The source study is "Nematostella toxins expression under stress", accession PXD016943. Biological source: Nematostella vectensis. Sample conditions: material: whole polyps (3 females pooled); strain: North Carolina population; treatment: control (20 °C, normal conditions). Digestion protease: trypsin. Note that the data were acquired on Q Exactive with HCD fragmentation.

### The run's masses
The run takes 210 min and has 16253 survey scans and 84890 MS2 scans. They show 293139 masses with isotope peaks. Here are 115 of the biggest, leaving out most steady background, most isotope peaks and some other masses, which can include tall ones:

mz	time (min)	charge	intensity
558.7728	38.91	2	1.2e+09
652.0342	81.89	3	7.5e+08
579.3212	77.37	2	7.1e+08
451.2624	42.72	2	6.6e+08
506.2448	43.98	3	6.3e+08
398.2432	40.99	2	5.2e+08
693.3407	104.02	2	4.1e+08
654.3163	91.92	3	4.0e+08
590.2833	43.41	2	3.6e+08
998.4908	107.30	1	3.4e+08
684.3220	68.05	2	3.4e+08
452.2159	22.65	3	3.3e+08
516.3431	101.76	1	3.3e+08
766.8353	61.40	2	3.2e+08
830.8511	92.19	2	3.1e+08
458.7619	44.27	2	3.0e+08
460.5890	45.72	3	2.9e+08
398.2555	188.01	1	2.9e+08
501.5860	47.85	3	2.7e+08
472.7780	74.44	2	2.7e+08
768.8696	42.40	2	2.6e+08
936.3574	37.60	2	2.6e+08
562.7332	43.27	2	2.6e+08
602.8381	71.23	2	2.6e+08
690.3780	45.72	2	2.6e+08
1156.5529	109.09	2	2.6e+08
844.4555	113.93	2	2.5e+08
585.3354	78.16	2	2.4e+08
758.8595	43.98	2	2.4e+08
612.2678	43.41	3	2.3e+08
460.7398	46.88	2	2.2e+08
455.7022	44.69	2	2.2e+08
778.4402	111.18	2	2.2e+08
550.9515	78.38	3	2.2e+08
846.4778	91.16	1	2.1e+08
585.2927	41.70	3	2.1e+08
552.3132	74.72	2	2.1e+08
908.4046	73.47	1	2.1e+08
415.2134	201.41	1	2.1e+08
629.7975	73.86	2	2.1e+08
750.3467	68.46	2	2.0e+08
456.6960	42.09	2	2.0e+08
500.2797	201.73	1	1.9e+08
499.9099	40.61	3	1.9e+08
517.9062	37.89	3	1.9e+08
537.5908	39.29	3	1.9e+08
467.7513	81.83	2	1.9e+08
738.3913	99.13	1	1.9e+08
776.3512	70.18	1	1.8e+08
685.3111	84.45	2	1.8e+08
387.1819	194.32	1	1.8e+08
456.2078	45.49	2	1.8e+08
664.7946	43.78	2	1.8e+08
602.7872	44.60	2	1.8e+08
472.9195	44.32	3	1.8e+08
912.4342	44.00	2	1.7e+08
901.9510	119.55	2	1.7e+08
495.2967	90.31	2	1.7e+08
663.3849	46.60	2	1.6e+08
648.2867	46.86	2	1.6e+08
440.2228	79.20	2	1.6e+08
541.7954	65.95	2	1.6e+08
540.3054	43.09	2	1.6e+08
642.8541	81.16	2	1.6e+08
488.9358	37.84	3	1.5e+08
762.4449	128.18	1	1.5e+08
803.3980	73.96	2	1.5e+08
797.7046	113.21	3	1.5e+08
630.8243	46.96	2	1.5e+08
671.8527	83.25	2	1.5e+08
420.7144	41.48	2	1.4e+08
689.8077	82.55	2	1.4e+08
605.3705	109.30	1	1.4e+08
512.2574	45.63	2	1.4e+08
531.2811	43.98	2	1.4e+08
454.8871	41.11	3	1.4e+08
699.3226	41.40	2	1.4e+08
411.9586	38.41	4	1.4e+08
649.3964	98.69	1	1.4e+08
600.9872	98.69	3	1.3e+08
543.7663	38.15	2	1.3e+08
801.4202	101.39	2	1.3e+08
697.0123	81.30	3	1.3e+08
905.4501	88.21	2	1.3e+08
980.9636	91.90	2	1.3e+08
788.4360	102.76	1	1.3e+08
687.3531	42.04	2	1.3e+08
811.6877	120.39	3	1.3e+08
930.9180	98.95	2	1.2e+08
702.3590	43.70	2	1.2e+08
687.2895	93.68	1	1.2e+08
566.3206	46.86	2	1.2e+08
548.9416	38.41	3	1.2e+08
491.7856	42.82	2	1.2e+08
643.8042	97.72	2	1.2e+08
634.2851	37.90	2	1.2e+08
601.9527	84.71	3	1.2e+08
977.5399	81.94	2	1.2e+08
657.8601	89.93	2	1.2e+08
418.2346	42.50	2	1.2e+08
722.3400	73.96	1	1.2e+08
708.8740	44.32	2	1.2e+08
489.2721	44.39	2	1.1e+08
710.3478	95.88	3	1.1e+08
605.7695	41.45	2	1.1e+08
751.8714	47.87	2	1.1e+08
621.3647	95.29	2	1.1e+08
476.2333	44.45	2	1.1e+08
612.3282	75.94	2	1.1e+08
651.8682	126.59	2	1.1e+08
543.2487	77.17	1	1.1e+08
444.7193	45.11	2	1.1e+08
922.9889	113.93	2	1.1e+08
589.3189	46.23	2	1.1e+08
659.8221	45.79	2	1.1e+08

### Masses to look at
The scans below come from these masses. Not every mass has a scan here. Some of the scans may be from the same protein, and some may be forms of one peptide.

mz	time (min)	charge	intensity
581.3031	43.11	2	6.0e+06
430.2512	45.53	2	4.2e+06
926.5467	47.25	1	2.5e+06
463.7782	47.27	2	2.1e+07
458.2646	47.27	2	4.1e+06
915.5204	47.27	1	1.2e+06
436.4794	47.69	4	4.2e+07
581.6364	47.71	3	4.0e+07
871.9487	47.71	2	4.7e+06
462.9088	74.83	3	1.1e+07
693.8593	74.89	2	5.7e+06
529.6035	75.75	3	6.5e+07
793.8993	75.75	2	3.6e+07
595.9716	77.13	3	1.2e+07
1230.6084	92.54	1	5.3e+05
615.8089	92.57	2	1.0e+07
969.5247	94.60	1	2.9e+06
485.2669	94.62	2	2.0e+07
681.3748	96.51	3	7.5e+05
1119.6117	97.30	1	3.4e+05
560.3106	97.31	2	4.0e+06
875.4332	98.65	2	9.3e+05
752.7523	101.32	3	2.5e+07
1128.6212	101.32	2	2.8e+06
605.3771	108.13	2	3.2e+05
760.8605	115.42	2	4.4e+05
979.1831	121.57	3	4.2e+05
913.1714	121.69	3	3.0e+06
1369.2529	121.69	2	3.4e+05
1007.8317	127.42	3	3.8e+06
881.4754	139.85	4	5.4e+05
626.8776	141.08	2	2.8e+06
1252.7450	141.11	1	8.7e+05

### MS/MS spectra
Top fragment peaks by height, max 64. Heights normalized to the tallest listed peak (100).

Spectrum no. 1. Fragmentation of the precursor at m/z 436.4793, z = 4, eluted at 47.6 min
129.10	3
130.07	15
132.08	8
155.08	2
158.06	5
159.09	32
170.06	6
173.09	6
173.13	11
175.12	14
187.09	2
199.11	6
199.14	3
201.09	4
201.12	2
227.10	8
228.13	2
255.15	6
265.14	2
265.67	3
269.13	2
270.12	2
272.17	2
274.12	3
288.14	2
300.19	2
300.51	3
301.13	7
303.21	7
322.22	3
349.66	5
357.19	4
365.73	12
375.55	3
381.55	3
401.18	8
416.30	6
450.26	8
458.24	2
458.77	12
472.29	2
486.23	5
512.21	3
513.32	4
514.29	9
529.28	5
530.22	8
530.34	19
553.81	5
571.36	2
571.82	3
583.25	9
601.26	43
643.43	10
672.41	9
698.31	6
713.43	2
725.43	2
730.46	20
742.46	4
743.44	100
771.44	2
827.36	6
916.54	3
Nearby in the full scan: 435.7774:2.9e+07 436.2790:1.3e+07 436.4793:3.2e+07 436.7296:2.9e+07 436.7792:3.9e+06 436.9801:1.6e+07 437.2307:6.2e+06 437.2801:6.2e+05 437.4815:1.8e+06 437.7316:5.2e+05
Identified fragments: 159.09: immonium W; 173.09: a2; 173.13: internal SL-CO; 175.12: y1; 199.11: internal PE-CO; 201.09: b2; 201.12: internal SL; 227.10: internal PE; 228.13: internal LN; 265.67: y4(2+); 274.12: internal WS; 301.13: b5(2+); 303.21: y2; 322.22: y5(2+); 349.66: b6(2+); 357.19: b3; 365.73: y6(2+); 381.55: y9(3+); 401.18: internal RED; 416.30: y3; 450.26: y7-NH3(2+); 458.24: a4; 458.77: y7(2+); 486.23: b4; 513.32: y4-NH3; 514.29: y8-H2O(2+); 530.22: internal ERED; 530.34: y4; 571.82: y9(2+); 583.25: b5-H2O; 601.26: b5; 643.43: y5; 698.31: b6; 713.43: y6-NH3; 730.46: y6; 827.36: b7; 916.54: y7
Shortlist:
#1 AEREDPEWSLNIKR, probability 99%

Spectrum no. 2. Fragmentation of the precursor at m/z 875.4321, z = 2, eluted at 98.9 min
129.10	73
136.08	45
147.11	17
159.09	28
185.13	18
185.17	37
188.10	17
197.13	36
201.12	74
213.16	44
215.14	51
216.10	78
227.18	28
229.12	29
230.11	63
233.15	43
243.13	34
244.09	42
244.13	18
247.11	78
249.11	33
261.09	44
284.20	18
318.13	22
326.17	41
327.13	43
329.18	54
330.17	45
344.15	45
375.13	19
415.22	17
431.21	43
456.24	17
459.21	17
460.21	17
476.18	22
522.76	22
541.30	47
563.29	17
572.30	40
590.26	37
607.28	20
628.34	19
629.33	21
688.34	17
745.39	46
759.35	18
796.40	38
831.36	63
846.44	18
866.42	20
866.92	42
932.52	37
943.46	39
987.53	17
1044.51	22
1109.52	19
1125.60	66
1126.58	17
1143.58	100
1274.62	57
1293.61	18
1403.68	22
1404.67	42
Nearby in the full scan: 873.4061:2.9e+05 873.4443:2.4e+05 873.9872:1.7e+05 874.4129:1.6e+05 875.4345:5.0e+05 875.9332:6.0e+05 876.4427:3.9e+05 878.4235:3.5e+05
Identified fragments: 215.14: y2-H2O; 233.15: y2; 329.18: y3-H2O; 330.17: y3-NH3; 375.13: internal MEN; 459.21: y4-NH3; 476.18: internal MENT; 522.76: b9(2+); 563.29: b10-H2O(2+); 572.30: b10(2+); 590.26: y5-NH3; 607.28: y5; 688.34: y6-H2O; 759.35: b13(2+); 796.40: b7; 866.42: precursor-H2O(2+); 866.92: precursor-NH3(2+); 943.46: b8; 1044.51: b9; 1143.58: b10; 1274.62: b11; 1403.68: b12
Shortlist:
#1 TKHENSVFTVMENTL, probability 98%

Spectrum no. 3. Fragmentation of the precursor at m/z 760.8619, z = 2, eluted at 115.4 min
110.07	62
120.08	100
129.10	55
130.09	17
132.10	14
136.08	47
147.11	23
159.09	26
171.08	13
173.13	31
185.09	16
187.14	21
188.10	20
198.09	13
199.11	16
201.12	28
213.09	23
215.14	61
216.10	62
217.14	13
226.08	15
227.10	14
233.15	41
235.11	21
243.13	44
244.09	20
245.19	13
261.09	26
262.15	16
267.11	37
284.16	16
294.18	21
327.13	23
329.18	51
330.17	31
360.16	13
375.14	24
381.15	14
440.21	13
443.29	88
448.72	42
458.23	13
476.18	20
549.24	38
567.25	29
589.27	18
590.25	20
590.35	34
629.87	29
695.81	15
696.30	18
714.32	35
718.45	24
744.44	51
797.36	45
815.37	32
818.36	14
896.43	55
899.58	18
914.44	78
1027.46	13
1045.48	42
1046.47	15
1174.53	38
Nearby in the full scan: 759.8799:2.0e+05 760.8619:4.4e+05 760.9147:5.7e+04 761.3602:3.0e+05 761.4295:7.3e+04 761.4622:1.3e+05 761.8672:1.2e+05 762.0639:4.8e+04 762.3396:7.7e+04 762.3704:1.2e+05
Compared with scan 2, the neutral mass is about 229.14 Da lighter. The peaks in common include scan 2's y2. Moved by the same mass: that scan's b7 to 567.25 (b5 here), b8 to 714.32 (b6 here), b9 to 815.37 (b7 here), b10 to 914.44 (b8 here), b11 to 1045.48 (b9 here).
Identified fragments: 110.07: immonium H; 120.08: immonium F; 132.10: y1; 173.13: internal TV-CO; 188.10: internal NT-CO; 198.09: internal NT-H2O; 201.12: internal TV; 215.14: y2-H2O; 216.10: internal NT; 226.08: internal EN-H2O; 233.15: y2; 244.09: internal EN; 261.09: internal ME; 267.11: b2; 329.18: y3-H2O; 330.17: y3-NH3; 360.16: internal VME; 375.14: internal MEN; 381.15: b3; 448.72: b8-H2O(2+); 458.23: y4-H2O; 476.18: internal MENT; 549.24: b5-H2O; 567.25: b5; 589.27: y5-H2O; 590.25: y5-NH3; 696.30: b6-H2O; 714.32: b6; 797.36: b7-H2O; 815.37: b7; 896.43: b8-H2O; 914.44: b8; 1027.46: b9-H2O; 1045.48: b9; 1174.53: b10
Shortlist:
#1 HENSVFTVMENTL, probability 99%

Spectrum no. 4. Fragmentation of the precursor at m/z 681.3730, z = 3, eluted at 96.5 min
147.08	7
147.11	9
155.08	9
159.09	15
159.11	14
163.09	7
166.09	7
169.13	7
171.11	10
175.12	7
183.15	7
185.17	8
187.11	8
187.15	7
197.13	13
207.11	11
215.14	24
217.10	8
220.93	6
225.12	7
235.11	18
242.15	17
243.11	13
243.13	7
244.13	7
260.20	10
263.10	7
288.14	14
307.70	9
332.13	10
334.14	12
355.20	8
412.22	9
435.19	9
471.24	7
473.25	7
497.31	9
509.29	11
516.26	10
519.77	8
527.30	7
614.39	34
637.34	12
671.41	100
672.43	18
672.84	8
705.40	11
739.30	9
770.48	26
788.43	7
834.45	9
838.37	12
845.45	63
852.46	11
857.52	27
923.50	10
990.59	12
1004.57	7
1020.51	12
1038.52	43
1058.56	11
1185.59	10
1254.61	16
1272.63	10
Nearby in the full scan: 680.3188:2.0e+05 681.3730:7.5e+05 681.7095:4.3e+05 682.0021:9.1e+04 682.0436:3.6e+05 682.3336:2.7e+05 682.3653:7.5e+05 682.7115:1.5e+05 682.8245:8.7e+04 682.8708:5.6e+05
Identified fragments: 147.11: y1; 155.08: internal GP; 159.11: internal SV-CO; 169.13: internal PV-CO; 171.11: internal GL; 187.11: internal SV; 187.15: y3(2+); 197.13: internal PV; 207.11: internal FS-CO; 215.14: a2; 217.10: internal FS-H2O; 225.12: b2-H2O; 235.11: internal FS; 242.15: internal LQ; 243.13: b2; 244.13: internal SVG; 260.20: y2; 263.10: internal DF; 307.70: y6(2+); 334.14: internal ADF; 355.20: internal PSGL; 509.29: b4-H2O; 519.77: b9(2+); 527.30: b4; 614.39: y6; 671.41: y7; 705.40: b6-H2O; 770.48: y8; 834.45: b7-H2O; 852.46: b7; 857.52: y9; 923.50: b8; 1004.57: y10; 1020.51: b9-H2O; 1038.52: b9; 1185.59: b10; 1254.61: b11-H2O; 1272.63: b11
Shortlist:
#1 ELQRPVEADFSVGPSGLIK, probability 99%

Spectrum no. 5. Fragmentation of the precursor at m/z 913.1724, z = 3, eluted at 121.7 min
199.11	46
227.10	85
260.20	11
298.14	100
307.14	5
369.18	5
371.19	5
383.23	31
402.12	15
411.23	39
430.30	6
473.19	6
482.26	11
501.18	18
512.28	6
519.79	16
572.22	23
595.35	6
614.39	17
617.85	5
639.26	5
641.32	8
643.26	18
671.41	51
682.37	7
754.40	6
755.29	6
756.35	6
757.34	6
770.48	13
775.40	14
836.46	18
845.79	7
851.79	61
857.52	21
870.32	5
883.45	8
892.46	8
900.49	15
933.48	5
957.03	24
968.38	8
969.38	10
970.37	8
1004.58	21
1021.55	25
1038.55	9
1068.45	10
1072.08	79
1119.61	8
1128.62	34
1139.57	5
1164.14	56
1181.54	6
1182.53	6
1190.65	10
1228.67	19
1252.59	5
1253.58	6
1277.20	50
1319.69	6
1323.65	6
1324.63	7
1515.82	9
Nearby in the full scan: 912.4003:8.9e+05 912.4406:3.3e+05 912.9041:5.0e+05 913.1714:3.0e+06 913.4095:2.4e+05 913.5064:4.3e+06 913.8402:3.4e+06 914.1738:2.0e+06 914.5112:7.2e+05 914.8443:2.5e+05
Relative to scan 4, this peptide measures about 695.40 Da heavier. Shared peaks include that scan's y2, y6, y7, y8, y9 and y10.
Identified fragments: 199.11: internal PE-CO; 227.10: internal PE; 260.20: y2; 298.14: internal PEA; 371.19: internal ELQ; 383.23: a4; 411.23: b4; 430.30: y4; 482.26: b5; 595.35: b6; 614.39: y6; 671.41: y7; 770.48: y8; 836.46: y16(2+); 851.79: y24(3+); 857.52: y9; 900.49: y17(2+); 957.03: y18(2+); 1004.58: y10; 1021.55: y19(2+); 1072.08: y20(2+); 1119.61: y11; 1128.62: y21(2+); 1164.14: y22(2+); 1190.65: y12; 1228.67: y23(2+); 1277.20: y24(2+); 1319.69: y13; 1515.82: y15
Shortlist:
#1 AIPEAITELQRPVEADFSVGPSGLIK, probability 99%

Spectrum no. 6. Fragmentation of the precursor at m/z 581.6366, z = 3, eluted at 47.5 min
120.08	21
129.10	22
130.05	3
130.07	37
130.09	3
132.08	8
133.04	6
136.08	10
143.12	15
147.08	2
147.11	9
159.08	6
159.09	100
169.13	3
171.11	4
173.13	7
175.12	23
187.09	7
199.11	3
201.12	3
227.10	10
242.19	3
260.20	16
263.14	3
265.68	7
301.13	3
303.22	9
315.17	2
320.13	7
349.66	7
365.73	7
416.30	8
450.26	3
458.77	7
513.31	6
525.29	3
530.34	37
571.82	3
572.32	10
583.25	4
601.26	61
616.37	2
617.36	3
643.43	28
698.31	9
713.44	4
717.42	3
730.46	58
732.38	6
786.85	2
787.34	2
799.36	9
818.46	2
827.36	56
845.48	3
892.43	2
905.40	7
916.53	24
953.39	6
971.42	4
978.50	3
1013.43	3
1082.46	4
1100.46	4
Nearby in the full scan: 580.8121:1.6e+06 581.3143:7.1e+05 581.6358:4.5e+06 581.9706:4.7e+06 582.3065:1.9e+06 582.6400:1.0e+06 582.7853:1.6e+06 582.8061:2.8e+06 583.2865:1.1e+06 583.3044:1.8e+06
The same neutral mass as scan 1, in a different charge state and at about the same time. Shared peaks include that scan's y4, y4(2+), y5, y6, y6(2+), y7, y7(2+) and y9(2+).
Identified fragments: 159.09: immonium W; 173.13: internal SL-CO; 175.12: y1; 199.11: internal PE-CO; 201.12: internal SL; 227.10: internal PE; 242.19: internal IK; 265.68: y4(2+); 301.13: b5(2+); 303.22: y2; 315.17: internal SLN; 349.66: b6(2+); 365.73: y6(2+); 416.30: y3; 450.26: y7-NH3(2+); 458.77: y7(2+); 513.31: y4-NH3; 530.34: y4; 571.82: y9(2+); 583.25: b5-H2O; 601.26: b5; 643.43: y5; 698.31: b6; 713.44: y6-NH3; 730.46: y6; 799.36: a7; 827.36: b7; 916.53: y7; 1013.43: b8; 1082.46: b9-H2O; 1100.46: b9
Shortlist:
#1 AEREDPEWSLNIKR, probability 99%

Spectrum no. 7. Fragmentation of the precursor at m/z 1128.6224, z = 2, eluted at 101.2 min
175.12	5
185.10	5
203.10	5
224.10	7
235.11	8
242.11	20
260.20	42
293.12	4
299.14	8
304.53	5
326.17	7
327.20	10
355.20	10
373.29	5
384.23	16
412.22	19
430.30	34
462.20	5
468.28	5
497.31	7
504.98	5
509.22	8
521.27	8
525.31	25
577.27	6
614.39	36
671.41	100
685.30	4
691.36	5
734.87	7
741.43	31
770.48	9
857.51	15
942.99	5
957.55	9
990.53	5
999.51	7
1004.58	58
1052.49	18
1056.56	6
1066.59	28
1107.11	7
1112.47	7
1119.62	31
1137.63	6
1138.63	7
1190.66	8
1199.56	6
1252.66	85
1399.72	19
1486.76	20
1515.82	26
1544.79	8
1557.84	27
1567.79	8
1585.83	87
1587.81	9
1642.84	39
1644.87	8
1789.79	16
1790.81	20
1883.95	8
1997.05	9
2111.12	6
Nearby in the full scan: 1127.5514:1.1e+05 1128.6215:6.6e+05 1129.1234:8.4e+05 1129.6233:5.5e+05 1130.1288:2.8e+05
Against scan 4, the neutral mass is about 214.13 Da heavier. Recurring here: that scan's y2, y6, y7, y8, y9 and y10. Moved by the same mass: scan 4's b4 to 741.43 (b6 here), b7 to 1066.59 (b9 here), b8 to 1137.63 (b10 here), b9 to 1252.66 (b11 here), b10 to 1399.72 (b12 here).
Identified fragments: 224.10: internal GPS-H2O; 235.11: internal FS; 242.11: internal GPS; 260.20: y2; 299.14: internal GPSG; 326.17: b3-H2O; 355.20: internal PSGL; 373.29: y3; 430.30: y4; 468.28: internal PSGLI; 614.39: y6; 671.41: y7; 691.36: b12-H2O(2+); 734.87: b13-H2O(2+); 741.43: b6; 770.48: y8; 857.51: y9; 1004.58: y10; 1066.59: b9; 1119.62: y11; 1137.63: b10; 1138.63: b10 13C; 1190.66: y12; 1252.66: b11; 1399.72: b12; 1486.76: b13; 1515.82: y15; 1557.84: a14; 1585.83: b14; 1642.84: b15; 1883.95: b18; 1997.05: b19
Shortlist:
#1 ITELQRPVEADFSVGPSGLIK, probability 99%

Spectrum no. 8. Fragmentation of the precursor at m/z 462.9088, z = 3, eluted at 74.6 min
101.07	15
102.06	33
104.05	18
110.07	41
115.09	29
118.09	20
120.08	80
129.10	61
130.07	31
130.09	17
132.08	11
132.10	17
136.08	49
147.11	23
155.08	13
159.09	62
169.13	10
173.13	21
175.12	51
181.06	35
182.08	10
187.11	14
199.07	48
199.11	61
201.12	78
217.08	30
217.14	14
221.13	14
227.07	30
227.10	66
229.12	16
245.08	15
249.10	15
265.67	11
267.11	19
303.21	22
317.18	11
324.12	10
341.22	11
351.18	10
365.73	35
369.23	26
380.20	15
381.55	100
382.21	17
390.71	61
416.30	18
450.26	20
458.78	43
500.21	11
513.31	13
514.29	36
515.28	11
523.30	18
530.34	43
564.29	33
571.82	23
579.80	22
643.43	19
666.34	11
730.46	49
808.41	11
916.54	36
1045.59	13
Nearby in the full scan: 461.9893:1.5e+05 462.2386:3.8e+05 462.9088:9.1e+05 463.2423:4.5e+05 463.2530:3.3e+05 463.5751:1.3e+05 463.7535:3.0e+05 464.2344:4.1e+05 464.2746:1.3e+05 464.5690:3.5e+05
Against scan 6, this peptide measures about 356.18 Da lighter. Recurring here: scan 6's y4, y4(2+), y5, y6, y6(2+), y7, y7(2+) and y9(2+). Moved by the same mass: that scan's b5 to 245.08 (b2 here).
Identified fragments: 102.06: a1; 159.09: immonium W; 175.12: y1; 217.08: a2; 227.07: b2-H2O; 245.08: b2; 265.67: y4(2+); 303.21: y2; 324.12: b3-H2O; 341.22: internal LNI; 365.73: y6(2+); 381.55: y9(3+); 416.30: y3; 450.26: y7-NH3(2+); 458.78: y7(2+); 500.21: internal PEWS; 513.31: y4-NH3; 514.29: y8-H2O(2+); 523.30: y8(2+); 530.34: y4; 571.82: y9(2+); 643.43: y5; 730.46: y6; 916.54: y7
Shortlist:
#1 EDPEWSLNIKR, probability 99%

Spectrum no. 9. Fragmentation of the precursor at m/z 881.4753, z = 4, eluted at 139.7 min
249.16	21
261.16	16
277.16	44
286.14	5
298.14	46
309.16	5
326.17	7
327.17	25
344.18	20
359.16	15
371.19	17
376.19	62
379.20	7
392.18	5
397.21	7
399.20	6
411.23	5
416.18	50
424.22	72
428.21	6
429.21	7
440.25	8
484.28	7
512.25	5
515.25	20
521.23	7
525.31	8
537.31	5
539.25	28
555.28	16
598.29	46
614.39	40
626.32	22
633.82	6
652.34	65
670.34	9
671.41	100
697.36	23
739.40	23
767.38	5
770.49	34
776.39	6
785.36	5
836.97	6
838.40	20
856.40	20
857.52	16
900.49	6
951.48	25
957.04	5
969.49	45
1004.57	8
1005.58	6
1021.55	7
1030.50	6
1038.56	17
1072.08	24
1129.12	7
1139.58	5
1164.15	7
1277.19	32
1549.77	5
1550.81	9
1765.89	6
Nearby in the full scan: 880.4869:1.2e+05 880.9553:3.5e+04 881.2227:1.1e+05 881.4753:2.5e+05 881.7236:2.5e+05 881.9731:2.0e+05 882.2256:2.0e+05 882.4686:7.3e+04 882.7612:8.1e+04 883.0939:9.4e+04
Identified fragments: 298.14: internal PEA; 309.16: internal PTQ-H2O; 326.17: internal PVE; 327.17: internal PTQ; 344.18: internal ITE; 371.19: internal ELQ; 397.21: internal DAIP; 411.23: internal AIPE; 429.21: b4; 440.25: internal PTQI; 539.25: b5-H2O; 555.28: internal PTQID; 614.39: y6; 626.32: internal PTQIDA; 652.34: b6-H2O; 670.34: b6; 671.41: y7; 770.49: y8; 785.36: b7; 838.40: b8-H2O; 856.40: b8; 857.52: y9; 900.49: y17(2+); 951.48: b9-H2O; 957.04: y18(2+); 969.49: b9; 1004.57: y10; 1021.55: y19(2+); 1072.08: y20(2+); 1164.15: y22(2+); 1277.19: y24(2+)
Shortlist:
#1 ETPTQIDAIPEAITELQRPVEADFSVGPSGLIK via the M+1 peak, probability 90%

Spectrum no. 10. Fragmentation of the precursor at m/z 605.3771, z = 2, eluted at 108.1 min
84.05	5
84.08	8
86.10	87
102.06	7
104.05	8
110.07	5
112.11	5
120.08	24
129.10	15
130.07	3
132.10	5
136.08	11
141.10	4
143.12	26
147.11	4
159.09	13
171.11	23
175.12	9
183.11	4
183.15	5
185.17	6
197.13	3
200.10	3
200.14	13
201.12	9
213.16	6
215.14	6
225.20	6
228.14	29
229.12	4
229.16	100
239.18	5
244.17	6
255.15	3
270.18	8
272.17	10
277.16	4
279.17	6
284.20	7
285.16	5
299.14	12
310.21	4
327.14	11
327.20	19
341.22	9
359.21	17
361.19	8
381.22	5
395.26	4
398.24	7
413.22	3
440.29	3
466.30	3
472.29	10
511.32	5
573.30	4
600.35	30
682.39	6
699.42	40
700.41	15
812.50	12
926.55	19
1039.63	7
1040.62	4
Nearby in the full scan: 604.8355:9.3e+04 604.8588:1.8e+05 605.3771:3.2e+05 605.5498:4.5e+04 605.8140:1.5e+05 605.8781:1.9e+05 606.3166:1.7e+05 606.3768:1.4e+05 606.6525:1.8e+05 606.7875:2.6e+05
Identified fragments: 84.05: immonium Q-NH3; 86.10: immonium L/I; 143.12: a2; 171.11: b2; 175.12: y1; 183.11: internal IS-H2O; 185.17: internal LV-CO; 200.14: internal LN-CO; 201.12: internal IS; 213.16: internal LV; 228.14: internal LN; 255.15: y2-NH3; 272.17: y2; 284.20: b3; 327.20: internal NLV; 341.22: internal ILN; 359.21: y3; 381.22: b4-NH3; 398.24: b4; 440.29: internal LNLV; 472.29: y4; 511.32: b5; 600.35: y5; 682.39: y6-NH3; 699.42: y6; 812.50: y7; 926.55: y8; 1039.63: y9
Shortlist:
#1 GILNLVQISPR, probability 90%

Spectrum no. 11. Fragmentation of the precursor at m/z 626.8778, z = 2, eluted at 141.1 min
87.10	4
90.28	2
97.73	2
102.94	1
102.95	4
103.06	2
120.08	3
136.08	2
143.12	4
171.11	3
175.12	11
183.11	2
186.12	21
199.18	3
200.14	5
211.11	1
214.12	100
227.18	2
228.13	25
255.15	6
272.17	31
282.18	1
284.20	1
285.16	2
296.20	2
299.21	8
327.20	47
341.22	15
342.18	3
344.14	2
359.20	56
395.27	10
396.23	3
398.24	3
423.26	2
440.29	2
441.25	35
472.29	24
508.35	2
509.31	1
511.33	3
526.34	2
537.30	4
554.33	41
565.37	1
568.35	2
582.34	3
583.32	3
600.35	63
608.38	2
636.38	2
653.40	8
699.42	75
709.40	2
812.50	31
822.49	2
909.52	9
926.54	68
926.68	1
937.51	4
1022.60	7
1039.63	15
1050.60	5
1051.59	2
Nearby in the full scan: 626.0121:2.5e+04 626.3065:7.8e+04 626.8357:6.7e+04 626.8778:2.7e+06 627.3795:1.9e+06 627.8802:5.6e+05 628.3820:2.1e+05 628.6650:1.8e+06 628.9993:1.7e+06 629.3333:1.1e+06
Compared with scan 10, this peptide measures about 43.00 Da heavier. The peaks in common include that scan's y2, y3, y4, y5, y6, y7, y8 and y9. Shifted by that mass: scan 10's b2 to 214.12, b3 to 327.20, b4 to 441.25, b5 to 554.33.
Identified fragments: 175.12: y1; 186.12: a2; 199.18: internal IL-CO; 200.14: internal LN-CO; 214.12: b2; 227.18: internal IL; 228.13: internal LN; 255.15: y2-NH3; 272.17: y2; 299.21: a3; 327.20: b3; 341.22: internal ILN; 342.18: y3-NH3; 359.20: y3; 398.24: y7-NH3(2+); 440.29: internal LNLV; 441.25: b4; 472.29: y4; 526.34: a5; 537.30: b5-NH3; 554.33: b5; 568.35: y10-NH3(2+); 582.34: y5-H2O; 583.32: y5-NH3; 600.35: y5; 636.38: b6-NH3; 653.40: b6; 699.42: y6; 812.50: y7; 909.52: y8-NH3; 926.54: y8; 1022.60: y9-NH3; 1039.63: y9
Shortlist:
#1 (carb)-GILNLVQISPR, probability 90%

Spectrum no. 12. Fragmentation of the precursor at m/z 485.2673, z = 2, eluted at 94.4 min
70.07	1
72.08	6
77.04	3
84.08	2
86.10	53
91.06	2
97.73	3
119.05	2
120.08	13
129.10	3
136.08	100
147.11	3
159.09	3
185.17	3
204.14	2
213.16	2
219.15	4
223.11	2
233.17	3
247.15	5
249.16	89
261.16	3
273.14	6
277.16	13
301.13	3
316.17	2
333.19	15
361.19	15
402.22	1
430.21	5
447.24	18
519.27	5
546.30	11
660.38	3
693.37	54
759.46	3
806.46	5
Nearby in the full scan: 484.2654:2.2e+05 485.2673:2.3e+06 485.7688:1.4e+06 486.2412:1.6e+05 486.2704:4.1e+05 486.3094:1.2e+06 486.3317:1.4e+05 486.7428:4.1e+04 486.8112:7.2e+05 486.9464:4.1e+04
Identified fragments: 72.08: immonium V; 84.08: immonium K-NH3; 86.10: immonium L/I; 120.08: immonium F; 129.10: y1-H2O; 136.08: immonium Y; 147.11: y1; 159.09: immonium W; 219.15: internal FV-CO; 233.17: internal IF-CO; 247.15: internal FV; 249.16: a2; 261.16: internal IF; 273.14: internal NW-CO; 277.16: b2; 301.13: internal NW; 316.17: y2-NH3; 333.19: y2; 361.19: internal FVN; 430.21: y3-NH3; 447.24: y3; 546.30: y4; 693.37: y5; 806.46: y6
Shortlist:
#1 YIFVNWK, probability 99%

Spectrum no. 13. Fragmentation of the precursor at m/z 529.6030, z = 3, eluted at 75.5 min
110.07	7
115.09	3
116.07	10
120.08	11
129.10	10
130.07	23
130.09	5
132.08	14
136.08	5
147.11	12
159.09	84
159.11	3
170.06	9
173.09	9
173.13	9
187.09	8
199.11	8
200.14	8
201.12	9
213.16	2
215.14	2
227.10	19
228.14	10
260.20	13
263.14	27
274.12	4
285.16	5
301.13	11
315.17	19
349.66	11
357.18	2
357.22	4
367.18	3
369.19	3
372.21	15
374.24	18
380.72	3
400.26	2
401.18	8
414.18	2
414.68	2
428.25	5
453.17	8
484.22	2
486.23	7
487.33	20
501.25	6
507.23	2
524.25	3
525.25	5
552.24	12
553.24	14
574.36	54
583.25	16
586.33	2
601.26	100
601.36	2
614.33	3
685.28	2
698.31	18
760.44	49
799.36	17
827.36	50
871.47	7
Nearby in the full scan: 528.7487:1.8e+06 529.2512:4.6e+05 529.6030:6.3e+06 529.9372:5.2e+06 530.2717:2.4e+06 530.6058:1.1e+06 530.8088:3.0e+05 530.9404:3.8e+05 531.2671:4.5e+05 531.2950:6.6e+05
Compared with scan 6, this peptide measures about 156.10 Da lighter. The peaks in common include that scan's b5, b5(2+), b6, b6(2+) and b7. Shifted by that mass: scan 6's y2 to 147.11 (y1 here), y3 to 260.20 (y2 here), y4 to 374.24 (y3 here), y5 to 487.33 (y4 here), y6 to 574.36 (y5 here).
Identified fragments: 129.10: y1-H2O; 130.09: y1-NH3; 147.11: y1; 159.09: immonium W; 173.09: a2; 173.13: internal SL-CO; 199.11: internal PE-CO; 200.14: internal LN-CO; 201.12: internal SL; 227.10: internal PE; 228.14: internal LN; 260.20: y2; 274.12: internal WS; 301.13: b5(2+); 315.17: internal SLN; 349.66: b6(2+); 372.21: y6-NH3(2+); 374.24: y3; 380.72: y6(2+); 401.18: internal RED; 414.18: b7(2+); 428.25: internal SLNI; 486.23: b4; 487.33: y4; 501.25: internal WSLN; 507.23: b8(2+); 574.36: y5; 583.25: b5-H2O; 601.26: b5; 698.31: b6; 760.44: y6; 799.36: a7; 827.36: b7; 871.47: y7-H2O
Shortlist:
#1 AEREDPEWSLNIK, probability 99%

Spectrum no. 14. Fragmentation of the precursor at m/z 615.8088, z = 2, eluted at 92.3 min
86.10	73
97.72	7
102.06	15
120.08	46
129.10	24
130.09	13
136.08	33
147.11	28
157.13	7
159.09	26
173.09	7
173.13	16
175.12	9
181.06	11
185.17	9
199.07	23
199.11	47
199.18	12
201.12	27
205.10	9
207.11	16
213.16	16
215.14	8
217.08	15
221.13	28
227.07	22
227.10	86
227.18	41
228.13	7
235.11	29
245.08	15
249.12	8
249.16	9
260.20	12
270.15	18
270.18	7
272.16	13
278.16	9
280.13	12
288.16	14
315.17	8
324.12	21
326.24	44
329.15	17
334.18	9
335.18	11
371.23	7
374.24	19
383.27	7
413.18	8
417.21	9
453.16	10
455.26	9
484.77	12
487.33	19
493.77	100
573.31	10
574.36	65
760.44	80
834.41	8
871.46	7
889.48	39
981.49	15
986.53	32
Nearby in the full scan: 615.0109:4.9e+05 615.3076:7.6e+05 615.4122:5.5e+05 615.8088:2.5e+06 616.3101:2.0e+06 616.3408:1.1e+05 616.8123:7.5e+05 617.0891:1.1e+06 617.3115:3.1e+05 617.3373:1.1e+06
Against scan 8, the neutral mass is about 156.10 Da lighter. Shared peaks include scan 8's b2. Moved by the same mass: that scan's y2 to 147.11 (y1 here), y3 to 260.20 (y2 here), y4 to 374.24 (y3 here), y5 to 487.33 (y4 here), y6 to 574.36 (y5 here).
Identified fragments: 86.10: immonium L/I; 102.06: a1; 129.10: y1-H2O; 130.09: y1-NH3; 147.11: y1; 159.09: immonium W; 173.13: internal SL-CO; 199.11: internal PE-CO; 201.12: internal SL; 217.08: a2; 227.07: b2-H2O; 227.10: internal PE; 228.13: internal LN; 245.08: b2; 260.20: y2; 315.17: internal SLN; 324.12: b3-H2O; 374.24: y3; 413.18: internal PEW; 453.16: b4-H2O; 484.77: y8-H2O(2+); 487.33: y4; 493.77: y8(2+); 574.36: y5; 760.44: y6; 871.46: y7-H2O; 889.48: y7; 986.53: y8
Shortlist:
#1 EDPEWSLNIK, probability 99%

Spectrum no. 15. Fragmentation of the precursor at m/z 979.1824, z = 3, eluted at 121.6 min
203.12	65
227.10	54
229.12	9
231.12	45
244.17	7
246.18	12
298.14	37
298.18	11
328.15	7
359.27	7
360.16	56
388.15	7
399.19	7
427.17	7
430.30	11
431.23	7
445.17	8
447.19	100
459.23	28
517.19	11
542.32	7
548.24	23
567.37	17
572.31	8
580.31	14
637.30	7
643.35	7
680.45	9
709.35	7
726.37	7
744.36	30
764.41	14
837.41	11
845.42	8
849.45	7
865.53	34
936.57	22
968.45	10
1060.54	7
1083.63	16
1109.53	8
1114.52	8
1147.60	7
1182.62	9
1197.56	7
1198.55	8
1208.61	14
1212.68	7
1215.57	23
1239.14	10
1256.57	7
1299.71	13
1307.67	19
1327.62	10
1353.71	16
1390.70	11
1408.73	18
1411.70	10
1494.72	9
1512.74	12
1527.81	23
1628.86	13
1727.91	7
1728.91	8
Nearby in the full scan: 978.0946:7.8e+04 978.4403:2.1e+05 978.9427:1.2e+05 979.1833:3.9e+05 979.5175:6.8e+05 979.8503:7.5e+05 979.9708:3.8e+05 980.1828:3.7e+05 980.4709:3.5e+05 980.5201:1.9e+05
Identified fragments: 203.12: a2; 229.12: internal VE; 231.12: b2; 246.18: y2; 298.18: internal VTP; 359.27: y3; 360.16: b3; 430.30: y4; 431.23: a4; 445.17: internal PMSE; 459.23: b4; 542.32: y10(2+); 567.37: y5; 572.31: b5; 643.35: b6; 680.45: y6; 764.41: y14(2+); 865.53: y8; 936.57: y9; 1083.63: y10; 1109.53: b10; 1182.62: y22(2+); 1208.61: b11; 1212.68: y11; 1239.14: y23(2+); 1299.71: y12; 1307.67: b12; 1390.70: b13-H2O; 1408.73: b13; 1527.81: y14; 1628.86: y15; 1727.91: y16; 1728.91: y16 13C
Shortlist:
#1 MVEVLAEEAHVVTPMSEFAGQIHAIVK, probability 99%

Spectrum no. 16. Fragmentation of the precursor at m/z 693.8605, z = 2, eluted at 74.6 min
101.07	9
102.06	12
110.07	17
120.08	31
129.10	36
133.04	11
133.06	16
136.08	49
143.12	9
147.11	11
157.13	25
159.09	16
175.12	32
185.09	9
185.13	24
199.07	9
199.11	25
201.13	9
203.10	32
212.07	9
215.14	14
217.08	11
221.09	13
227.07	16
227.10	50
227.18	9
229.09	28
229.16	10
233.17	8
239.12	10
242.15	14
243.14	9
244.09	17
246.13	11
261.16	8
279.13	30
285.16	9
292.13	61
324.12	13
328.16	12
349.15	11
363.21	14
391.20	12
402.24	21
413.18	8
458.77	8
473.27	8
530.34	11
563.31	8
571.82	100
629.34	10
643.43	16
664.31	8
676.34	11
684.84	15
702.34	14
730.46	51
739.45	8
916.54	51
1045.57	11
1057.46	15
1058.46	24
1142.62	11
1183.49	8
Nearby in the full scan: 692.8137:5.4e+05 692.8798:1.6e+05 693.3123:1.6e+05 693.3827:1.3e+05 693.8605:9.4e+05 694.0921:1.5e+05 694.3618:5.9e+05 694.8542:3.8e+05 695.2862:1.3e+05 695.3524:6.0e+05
The same neutral mass as scan 8, at another charge and at about the same time. Shared peaks include scan 8's y1, y4, y5, y6, y7, y7(2+) and y9(2+).
Identified fragments: 102.06: a1; 159.09: immonium W; 175.12: y1; 217.08: a2; 227.07: b2-H2O; 324.12: b3-H2O; 413.18: internal PEW; 458.77: y7(2+); 530.34: y4; 563.31: y9-NH3(2+); 571.82: y9(2+); 629.34: y10(2+); 643.43: y5; 730.46: y6; 916.54: y7; 1045.57: y8
Shortlist:
#1 EDPEWSLNIKR, probability 99%

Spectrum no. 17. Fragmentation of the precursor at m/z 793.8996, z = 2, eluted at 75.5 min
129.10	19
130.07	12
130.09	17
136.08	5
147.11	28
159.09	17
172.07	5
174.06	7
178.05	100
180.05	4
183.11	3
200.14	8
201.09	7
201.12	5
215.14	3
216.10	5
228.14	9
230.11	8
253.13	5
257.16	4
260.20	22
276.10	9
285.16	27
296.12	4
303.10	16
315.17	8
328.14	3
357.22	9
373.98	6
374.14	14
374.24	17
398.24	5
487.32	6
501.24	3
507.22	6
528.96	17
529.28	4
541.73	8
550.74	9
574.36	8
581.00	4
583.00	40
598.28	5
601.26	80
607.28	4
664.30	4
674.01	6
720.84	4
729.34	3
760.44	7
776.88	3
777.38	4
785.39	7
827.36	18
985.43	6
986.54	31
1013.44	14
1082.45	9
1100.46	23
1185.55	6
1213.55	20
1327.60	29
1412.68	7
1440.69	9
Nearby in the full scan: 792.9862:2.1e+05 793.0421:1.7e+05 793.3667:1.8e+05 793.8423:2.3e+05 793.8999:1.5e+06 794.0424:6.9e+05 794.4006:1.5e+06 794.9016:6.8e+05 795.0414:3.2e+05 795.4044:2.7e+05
Same neutral mass as scan 13, in a different charge state and at about the same time. The peaks in common include scan 13's b7, b8(2+), y1, y2, y3, y4, y5 and y6.
Identified fragments: 129.10: y1-H2O; 130.09: y1-NH3; 147.11: y1; 159.09: immonium W; 183.11: internal SL-H2O; 200.14: internal LN-CO; 201.09: b2; 201.12: internal SL; 228.14: internal LN; 260.20: y2; 315.17: internal SLN; 374.24: y3; 487.32: y4; 507.22: b8(2+); 541.73: b9-H2O(2+); 550.74: b9(2+); 574.36: y5; 598.28: b10-H2O(2+); 601.26: b5; 607.28: b10(2+); 664.30: b11(2+); 720.84: b12(2+); 760.44: y6; 785.39: precursor-NH3(2+); 827.36: b7; 986.54: y8; 1013.44: b8; 1082.45: b9-H2O; 1100.46: b9; 1185.55: a10; 1213.55: b10; 1327.60: b11; 1412.68: a12; 1440.69: b12
Shortlist:
#1 AEREDPEWSLNIK, probability 99%

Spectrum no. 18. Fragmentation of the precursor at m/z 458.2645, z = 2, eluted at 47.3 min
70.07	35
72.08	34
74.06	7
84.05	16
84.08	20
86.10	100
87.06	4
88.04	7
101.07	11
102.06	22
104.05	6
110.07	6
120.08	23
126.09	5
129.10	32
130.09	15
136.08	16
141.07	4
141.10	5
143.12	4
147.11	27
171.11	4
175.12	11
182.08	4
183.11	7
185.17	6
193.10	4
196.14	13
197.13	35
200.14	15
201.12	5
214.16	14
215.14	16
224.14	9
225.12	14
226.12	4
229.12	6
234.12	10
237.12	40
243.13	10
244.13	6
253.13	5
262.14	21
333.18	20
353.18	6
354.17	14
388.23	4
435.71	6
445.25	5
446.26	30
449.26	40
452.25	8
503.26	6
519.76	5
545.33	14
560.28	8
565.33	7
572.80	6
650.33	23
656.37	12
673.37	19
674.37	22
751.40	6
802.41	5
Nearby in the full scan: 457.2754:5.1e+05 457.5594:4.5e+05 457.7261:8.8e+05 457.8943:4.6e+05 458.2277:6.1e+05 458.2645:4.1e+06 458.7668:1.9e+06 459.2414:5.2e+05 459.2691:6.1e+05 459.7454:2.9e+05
Identified fragments: 72.08: immonium V; 84.05: immonium E-H2O; 84.08: immonium K-NH3; 86.10: immonium L/I; 88.04: immonium D; 101.07: a1; 102.06: immonium E; 129.10: y1-H2O; 130.09: y1-NH3; 147.11: y1; 201.12: internal EV-CO; 214.16: a2; 215.14: internal LE-CO; 224.14: b2-H2O; 225.12: b2-NH3; 229.12: internal EV; 243.13: internal LE; 244.13: y2-H2O; 262.14: y2; 333.18: y3; 353.18: b3-H2O; 354.17: b3-NH3; 446.26: y4; 449.26: precursor-H2O(2+); 452.25: b4-H2O; 545.33: y5; 565.33: b5-H2O; 656.37: y6-H2O; 674.37: y6; 751.40: b7-H2O
Shortlist:
#1 QLEVLADK, probability 99%

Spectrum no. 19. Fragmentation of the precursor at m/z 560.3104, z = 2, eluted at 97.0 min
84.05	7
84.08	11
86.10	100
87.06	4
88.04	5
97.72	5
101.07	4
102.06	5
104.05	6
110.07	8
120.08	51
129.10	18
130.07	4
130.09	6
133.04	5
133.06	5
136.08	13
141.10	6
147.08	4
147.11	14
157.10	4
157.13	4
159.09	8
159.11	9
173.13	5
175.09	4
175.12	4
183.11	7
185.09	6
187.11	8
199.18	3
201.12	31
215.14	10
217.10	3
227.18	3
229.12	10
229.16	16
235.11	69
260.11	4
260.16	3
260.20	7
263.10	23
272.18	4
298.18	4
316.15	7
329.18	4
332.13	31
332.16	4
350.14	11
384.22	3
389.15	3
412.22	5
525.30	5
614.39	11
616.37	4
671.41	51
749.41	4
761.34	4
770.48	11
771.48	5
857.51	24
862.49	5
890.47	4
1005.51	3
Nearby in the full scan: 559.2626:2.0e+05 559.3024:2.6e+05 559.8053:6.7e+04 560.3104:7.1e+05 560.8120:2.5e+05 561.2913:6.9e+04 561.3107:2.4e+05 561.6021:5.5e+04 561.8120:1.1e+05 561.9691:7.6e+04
Relative to scan 4, the neutral mass is about 922.49 Da lighter. Recurring here: that scan's y1, y2, y6, y7, y8 and y9. Moved by the same mass: scan 4's b10 to 263.10 (b2 here), b11 to 350.14 (b3 here).
Identified fragments: 84.08: immonium K-NH3; 86.10: immonium L/I; 88.04: a1; 120.08: immonium F; 129.10: y1-H2O; 130.09: y1-NH3; 147.11: y1; 157.10: internal VG; 159.11: internal SV-CO; 185.09: internal PS; 187.11: internal SV; 199.18: internal LI-CO; 227.18: internal LI; 235.11: a2; 260.20: y2; 263.10: b2; 332.13: b3-H2O; 350.14: b3; 614.39: y6; 671.41: y7; 770.48: y8; 857.51: y9
Shortlist:
#1 DFSVGPSGLIK, probability 99%

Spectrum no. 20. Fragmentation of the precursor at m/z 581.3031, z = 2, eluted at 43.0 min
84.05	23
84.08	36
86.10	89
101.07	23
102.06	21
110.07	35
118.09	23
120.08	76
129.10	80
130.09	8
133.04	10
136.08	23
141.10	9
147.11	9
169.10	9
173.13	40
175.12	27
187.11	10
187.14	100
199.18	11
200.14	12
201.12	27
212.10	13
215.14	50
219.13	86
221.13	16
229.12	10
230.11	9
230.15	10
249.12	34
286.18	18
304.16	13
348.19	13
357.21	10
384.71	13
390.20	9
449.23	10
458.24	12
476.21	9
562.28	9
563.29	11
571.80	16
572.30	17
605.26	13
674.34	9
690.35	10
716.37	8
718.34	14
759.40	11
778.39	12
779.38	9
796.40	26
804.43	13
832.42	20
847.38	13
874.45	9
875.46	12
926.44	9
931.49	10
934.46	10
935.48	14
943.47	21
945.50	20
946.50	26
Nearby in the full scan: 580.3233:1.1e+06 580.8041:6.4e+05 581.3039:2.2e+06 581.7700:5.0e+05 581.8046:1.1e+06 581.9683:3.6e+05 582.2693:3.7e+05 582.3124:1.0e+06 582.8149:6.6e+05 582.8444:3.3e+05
Identified fragments: 84.05: immonium E-H2O; 84.08: immonium K-NH3; 102.06: immonium E; 110.07: immonium H; 118.09: y1; 120.08: immonium F; 201.12: y2-H2O; 219.13: y2; 230.15: b2; 348.19: y3-H2O; 572.30: precursor-H2O(2+); 778.39: b7-H2O; 796.40: b7; 926.44: b8-NH3; 943.47: b8
Shortlist:
#1 TKHENSVFTV, probability 70%
#2 something else, probability 30%

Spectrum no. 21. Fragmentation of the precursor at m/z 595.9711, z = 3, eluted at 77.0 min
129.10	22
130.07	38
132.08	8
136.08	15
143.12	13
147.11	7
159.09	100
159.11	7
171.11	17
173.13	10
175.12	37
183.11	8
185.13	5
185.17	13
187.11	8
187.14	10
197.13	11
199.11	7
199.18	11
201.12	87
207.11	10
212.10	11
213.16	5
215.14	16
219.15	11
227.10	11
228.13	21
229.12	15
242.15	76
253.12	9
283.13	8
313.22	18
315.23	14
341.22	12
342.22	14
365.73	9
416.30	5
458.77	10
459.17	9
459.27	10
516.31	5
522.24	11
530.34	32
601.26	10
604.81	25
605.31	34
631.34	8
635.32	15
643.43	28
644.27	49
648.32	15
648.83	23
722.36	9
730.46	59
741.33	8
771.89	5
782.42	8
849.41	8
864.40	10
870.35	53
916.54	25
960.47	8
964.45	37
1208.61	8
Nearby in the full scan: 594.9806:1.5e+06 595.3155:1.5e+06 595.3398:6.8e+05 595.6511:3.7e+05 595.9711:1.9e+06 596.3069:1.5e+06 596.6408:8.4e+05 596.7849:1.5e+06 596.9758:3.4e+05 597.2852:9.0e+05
Relative to scan 1, this peptide measures about 43.00 Da heavier. The peaks in common include that scan's y1, y3, y4, y5, y6, y6(2+), y7 and y7(2+). Shifted by that mass: that scan's b5 to 644.27, b7 to 870.35.
Identified fragments: 159.09: immonium W; 175.12: y1; 341.22: internal LNI; 365.73: y6(2+); 416.30: y3; 458.77: y7(2+); 530.34: y4; 643.43: y5; 644.27: b5; 730.46: y6; 870.35: b7; 916.54: y7
Shortlist:
#1 (carb)-AEREDPEWSLNIKR, probability 70%
#2 something else, probability 30%

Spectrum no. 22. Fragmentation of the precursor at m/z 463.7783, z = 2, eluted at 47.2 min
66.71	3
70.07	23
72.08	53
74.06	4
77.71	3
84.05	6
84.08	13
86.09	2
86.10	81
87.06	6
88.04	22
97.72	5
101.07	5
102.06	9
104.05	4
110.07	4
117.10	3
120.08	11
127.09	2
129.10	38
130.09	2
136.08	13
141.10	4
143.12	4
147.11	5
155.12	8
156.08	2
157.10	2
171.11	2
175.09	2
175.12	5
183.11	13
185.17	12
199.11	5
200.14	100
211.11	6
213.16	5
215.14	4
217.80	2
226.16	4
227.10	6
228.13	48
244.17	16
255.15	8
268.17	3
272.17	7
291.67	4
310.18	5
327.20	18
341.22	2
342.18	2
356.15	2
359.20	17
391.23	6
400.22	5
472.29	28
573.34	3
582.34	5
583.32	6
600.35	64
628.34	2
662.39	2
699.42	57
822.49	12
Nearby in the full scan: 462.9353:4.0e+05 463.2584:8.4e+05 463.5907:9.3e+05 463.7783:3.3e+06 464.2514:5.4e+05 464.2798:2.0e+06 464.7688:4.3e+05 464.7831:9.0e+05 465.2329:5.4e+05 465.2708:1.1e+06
Relative to scan 10, the neutral mass is about 283.20 Da lighter. The peaks in common include that scan's y1, y2, y3, y4, y5 and y6.
Identified fragments: 70.07: immonium P; 72.08: immonium V; 84.05: immonium Q-NH3; 86.10: immonium L/I; 87.06: a1; 101.07: immonium Q; 175.12: y1; 185.17: internal LV-CO; 200.14: a2; 211.11: b2-NH3; 213.16: internal LV; 228.13: b2; 255.15: y2-NH3; 272.17: y2; 291.67: y5-H2O(2+); 310.18: b3-NH3; 327.20: b3; 341.22: internal LVQ; 342.18: y3-NH3; 359.20: y3; 472.29: y4; 582.34: y5-H2O; 583.32: y5-NH3; 600.35: y5; 699.42: y6
Shortlist:
#1 NLVQISPR, probability 99%

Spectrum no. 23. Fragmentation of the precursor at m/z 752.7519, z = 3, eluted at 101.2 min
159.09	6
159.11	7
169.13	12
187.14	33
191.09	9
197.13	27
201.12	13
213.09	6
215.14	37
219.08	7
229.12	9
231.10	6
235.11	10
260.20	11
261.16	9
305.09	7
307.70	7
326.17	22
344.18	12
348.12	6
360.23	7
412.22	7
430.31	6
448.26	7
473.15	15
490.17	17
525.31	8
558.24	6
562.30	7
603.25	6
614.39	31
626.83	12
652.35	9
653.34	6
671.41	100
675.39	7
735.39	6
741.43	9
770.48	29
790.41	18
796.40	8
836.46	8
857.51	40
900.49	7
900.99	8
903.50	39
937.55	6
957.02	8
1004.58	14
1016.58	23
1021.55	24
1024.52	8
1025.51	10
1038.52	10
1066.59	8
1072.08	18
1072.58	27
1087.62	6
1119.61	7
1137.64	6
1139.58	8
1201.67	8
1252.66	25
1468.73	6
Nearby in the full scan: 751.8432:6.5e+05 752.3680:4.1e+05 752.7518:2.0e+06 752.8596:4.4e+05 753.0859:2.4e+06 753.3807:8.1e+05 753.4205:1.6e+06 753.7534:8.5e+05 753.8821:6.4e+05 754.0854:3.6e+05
The same neutral mass as scan 7, in a different charge state and at about the same time. The peaks in common include scan 7's y2, y4, y6, y7, y8, y9, y10 and y11.
Identified fragments: 187.14: y3(2+); 197.13: b2-H2O; 201.12: internal VE-CO; 213.09: internal TE-H2O; 215.14: b2; 229.12: internal VE; 231.10: internal TE; 235.11: internal FS; 260.20: y2; 307.70: y6(2+); 326.17: b3-H2O; 344.18: b3; 430.31: y4; 614.39: y6; 626.83: b11(2+); 671.41: y7; 741.43: b6; 770.48: y8; 836.46: y16(2+); 857.51: y9; 900.49: y17(2+); 900.99: y17(2+) 13C; 937.55: b8; 957.02: y18(2+); 1004.58: y10; 1021.55: y19(2+); 1066.59: b9; 1072.08: y20(2+); 1072.58: y20(2+) 13C; 1119.61: y11; 1137.64: b10; 1252.66: b11
Shortlist:
#1 ITELQRPVEADFSVGPSGLIK, probability 99%

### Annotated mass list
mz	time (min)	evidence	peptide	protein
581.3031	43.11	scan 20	TKHENSVFTV (uncertain)	Vitellogenin (A7S177), if the peptide is right
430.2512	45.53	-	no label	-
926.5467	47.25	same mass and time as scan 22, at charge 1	NLVQISPR	Vitellogenin (A7S177)
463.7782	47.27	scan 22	NLVQISPR	Vitellogenin (A7S177)
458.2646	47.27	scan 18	QLEVLADK	Vitellogenin (A7S177)
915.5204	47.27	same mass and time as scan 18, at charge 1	QLEVLADK	Vitellogenin (A7S177)
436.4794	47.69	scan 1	AEREDPEWSLNIKR	Vitellogenin (A7S177)
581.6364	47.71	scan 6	AEREDPEWSLNIKR	Vitellogenin (A7S177)
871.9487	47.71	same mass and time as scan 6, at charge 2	AEREDPEWSLNIKR	Vitellogenin (A7S177)
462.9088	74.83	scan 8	EDPEWSLNIKR	Vitellogenin (A7S177)
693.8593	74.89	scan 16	EDPEWSLNIKR	Vitellogenin (A7S177)
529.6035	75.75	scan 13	AEREDPEWSLNIK	Vitellogenin (A7S177)
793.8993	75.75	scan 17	AEREDPEWSLNIK	Vitellogenin (A7S177)
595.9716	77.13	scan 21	(carb)-AEREDPEWSLNIKR (uncertain)	Vitellogenin (A7S177), if the peptide is right
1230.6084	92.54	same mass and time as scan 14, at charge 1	EDPEWSLNIK	Vitellogenin (A7S177)
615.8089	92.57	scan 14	EDPEWSLNIK	Vitellogenin (A7S177)
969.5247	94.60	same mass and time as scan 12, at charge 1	YIFVNWK	Vitellogenin (A7S177)
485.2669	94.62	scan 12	YIFVNWK	Vitellogenin (A7S177)
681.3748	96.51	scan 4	ELQRPVEADFSVGPSGLIK	Vitellogenin (A7S177)
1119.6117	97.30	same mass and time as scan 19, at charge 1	DFSVGPSGLIK	Vitellogenin (A7S177)
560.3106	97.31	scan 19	DFSVGPSGLIK	Vitellogenin (A7S177)
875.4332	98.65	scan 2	TKHENSVFTVMENTL	Vitellogenin (A7S177)
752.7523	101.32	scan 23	ITELQRPVEADFSVGPSGLIK	Vitellogenin (A7S177)
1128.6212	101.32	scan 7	ITELQRPVEADFSVGPSGLIK	Vitellogenin (A7S177)
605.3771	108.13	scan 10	GILNLVQISPR	Vitellogenin (A7S177)
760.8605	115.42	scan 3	HENSVFTVMENTL	Vitellogenin (A7S177)
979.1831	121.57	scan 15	MVEVLAEEAHVVTPMSEFAGQIHAIVK	Vitellogenin (A7S177)
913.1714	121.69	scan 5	AIPEAITELQRPVEADFSVGPSGLIK	Vitellogenin (A7S177)
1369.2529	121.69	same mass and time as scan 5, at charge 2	AIPEAITELQRPVEADFSVGPSGLIK	Vitellogenin (A7S177)
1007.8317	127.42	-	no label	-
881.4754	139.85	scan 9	ETPTQIDAIPEAITELQRPVEADFSVGPSGLIK via the M+1 peak	Vitellogenin (A7S177)
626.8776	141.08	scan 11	(carb)-GILNLVQISPR	Vitellogenin (A7S177)
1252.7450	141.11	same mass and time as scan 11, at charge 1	(carb)-GILNLVQISPR	Vitellogenin (A7S177)

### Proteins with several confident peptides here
- Scans 1, 2, 3, 4, 5, 6, 7, 8, 9, 10, 11, 12, 13, 14, 15, 16, 17, 18, 19, 22 and 23: 16 peptides of Vitellogenin (NEMVEDRAFT_v1g205229, A7S177). These scans cover residues 148-188, 192-231 and 301-334 of its 1488 residues. Scans 20 and 21 may belong here too.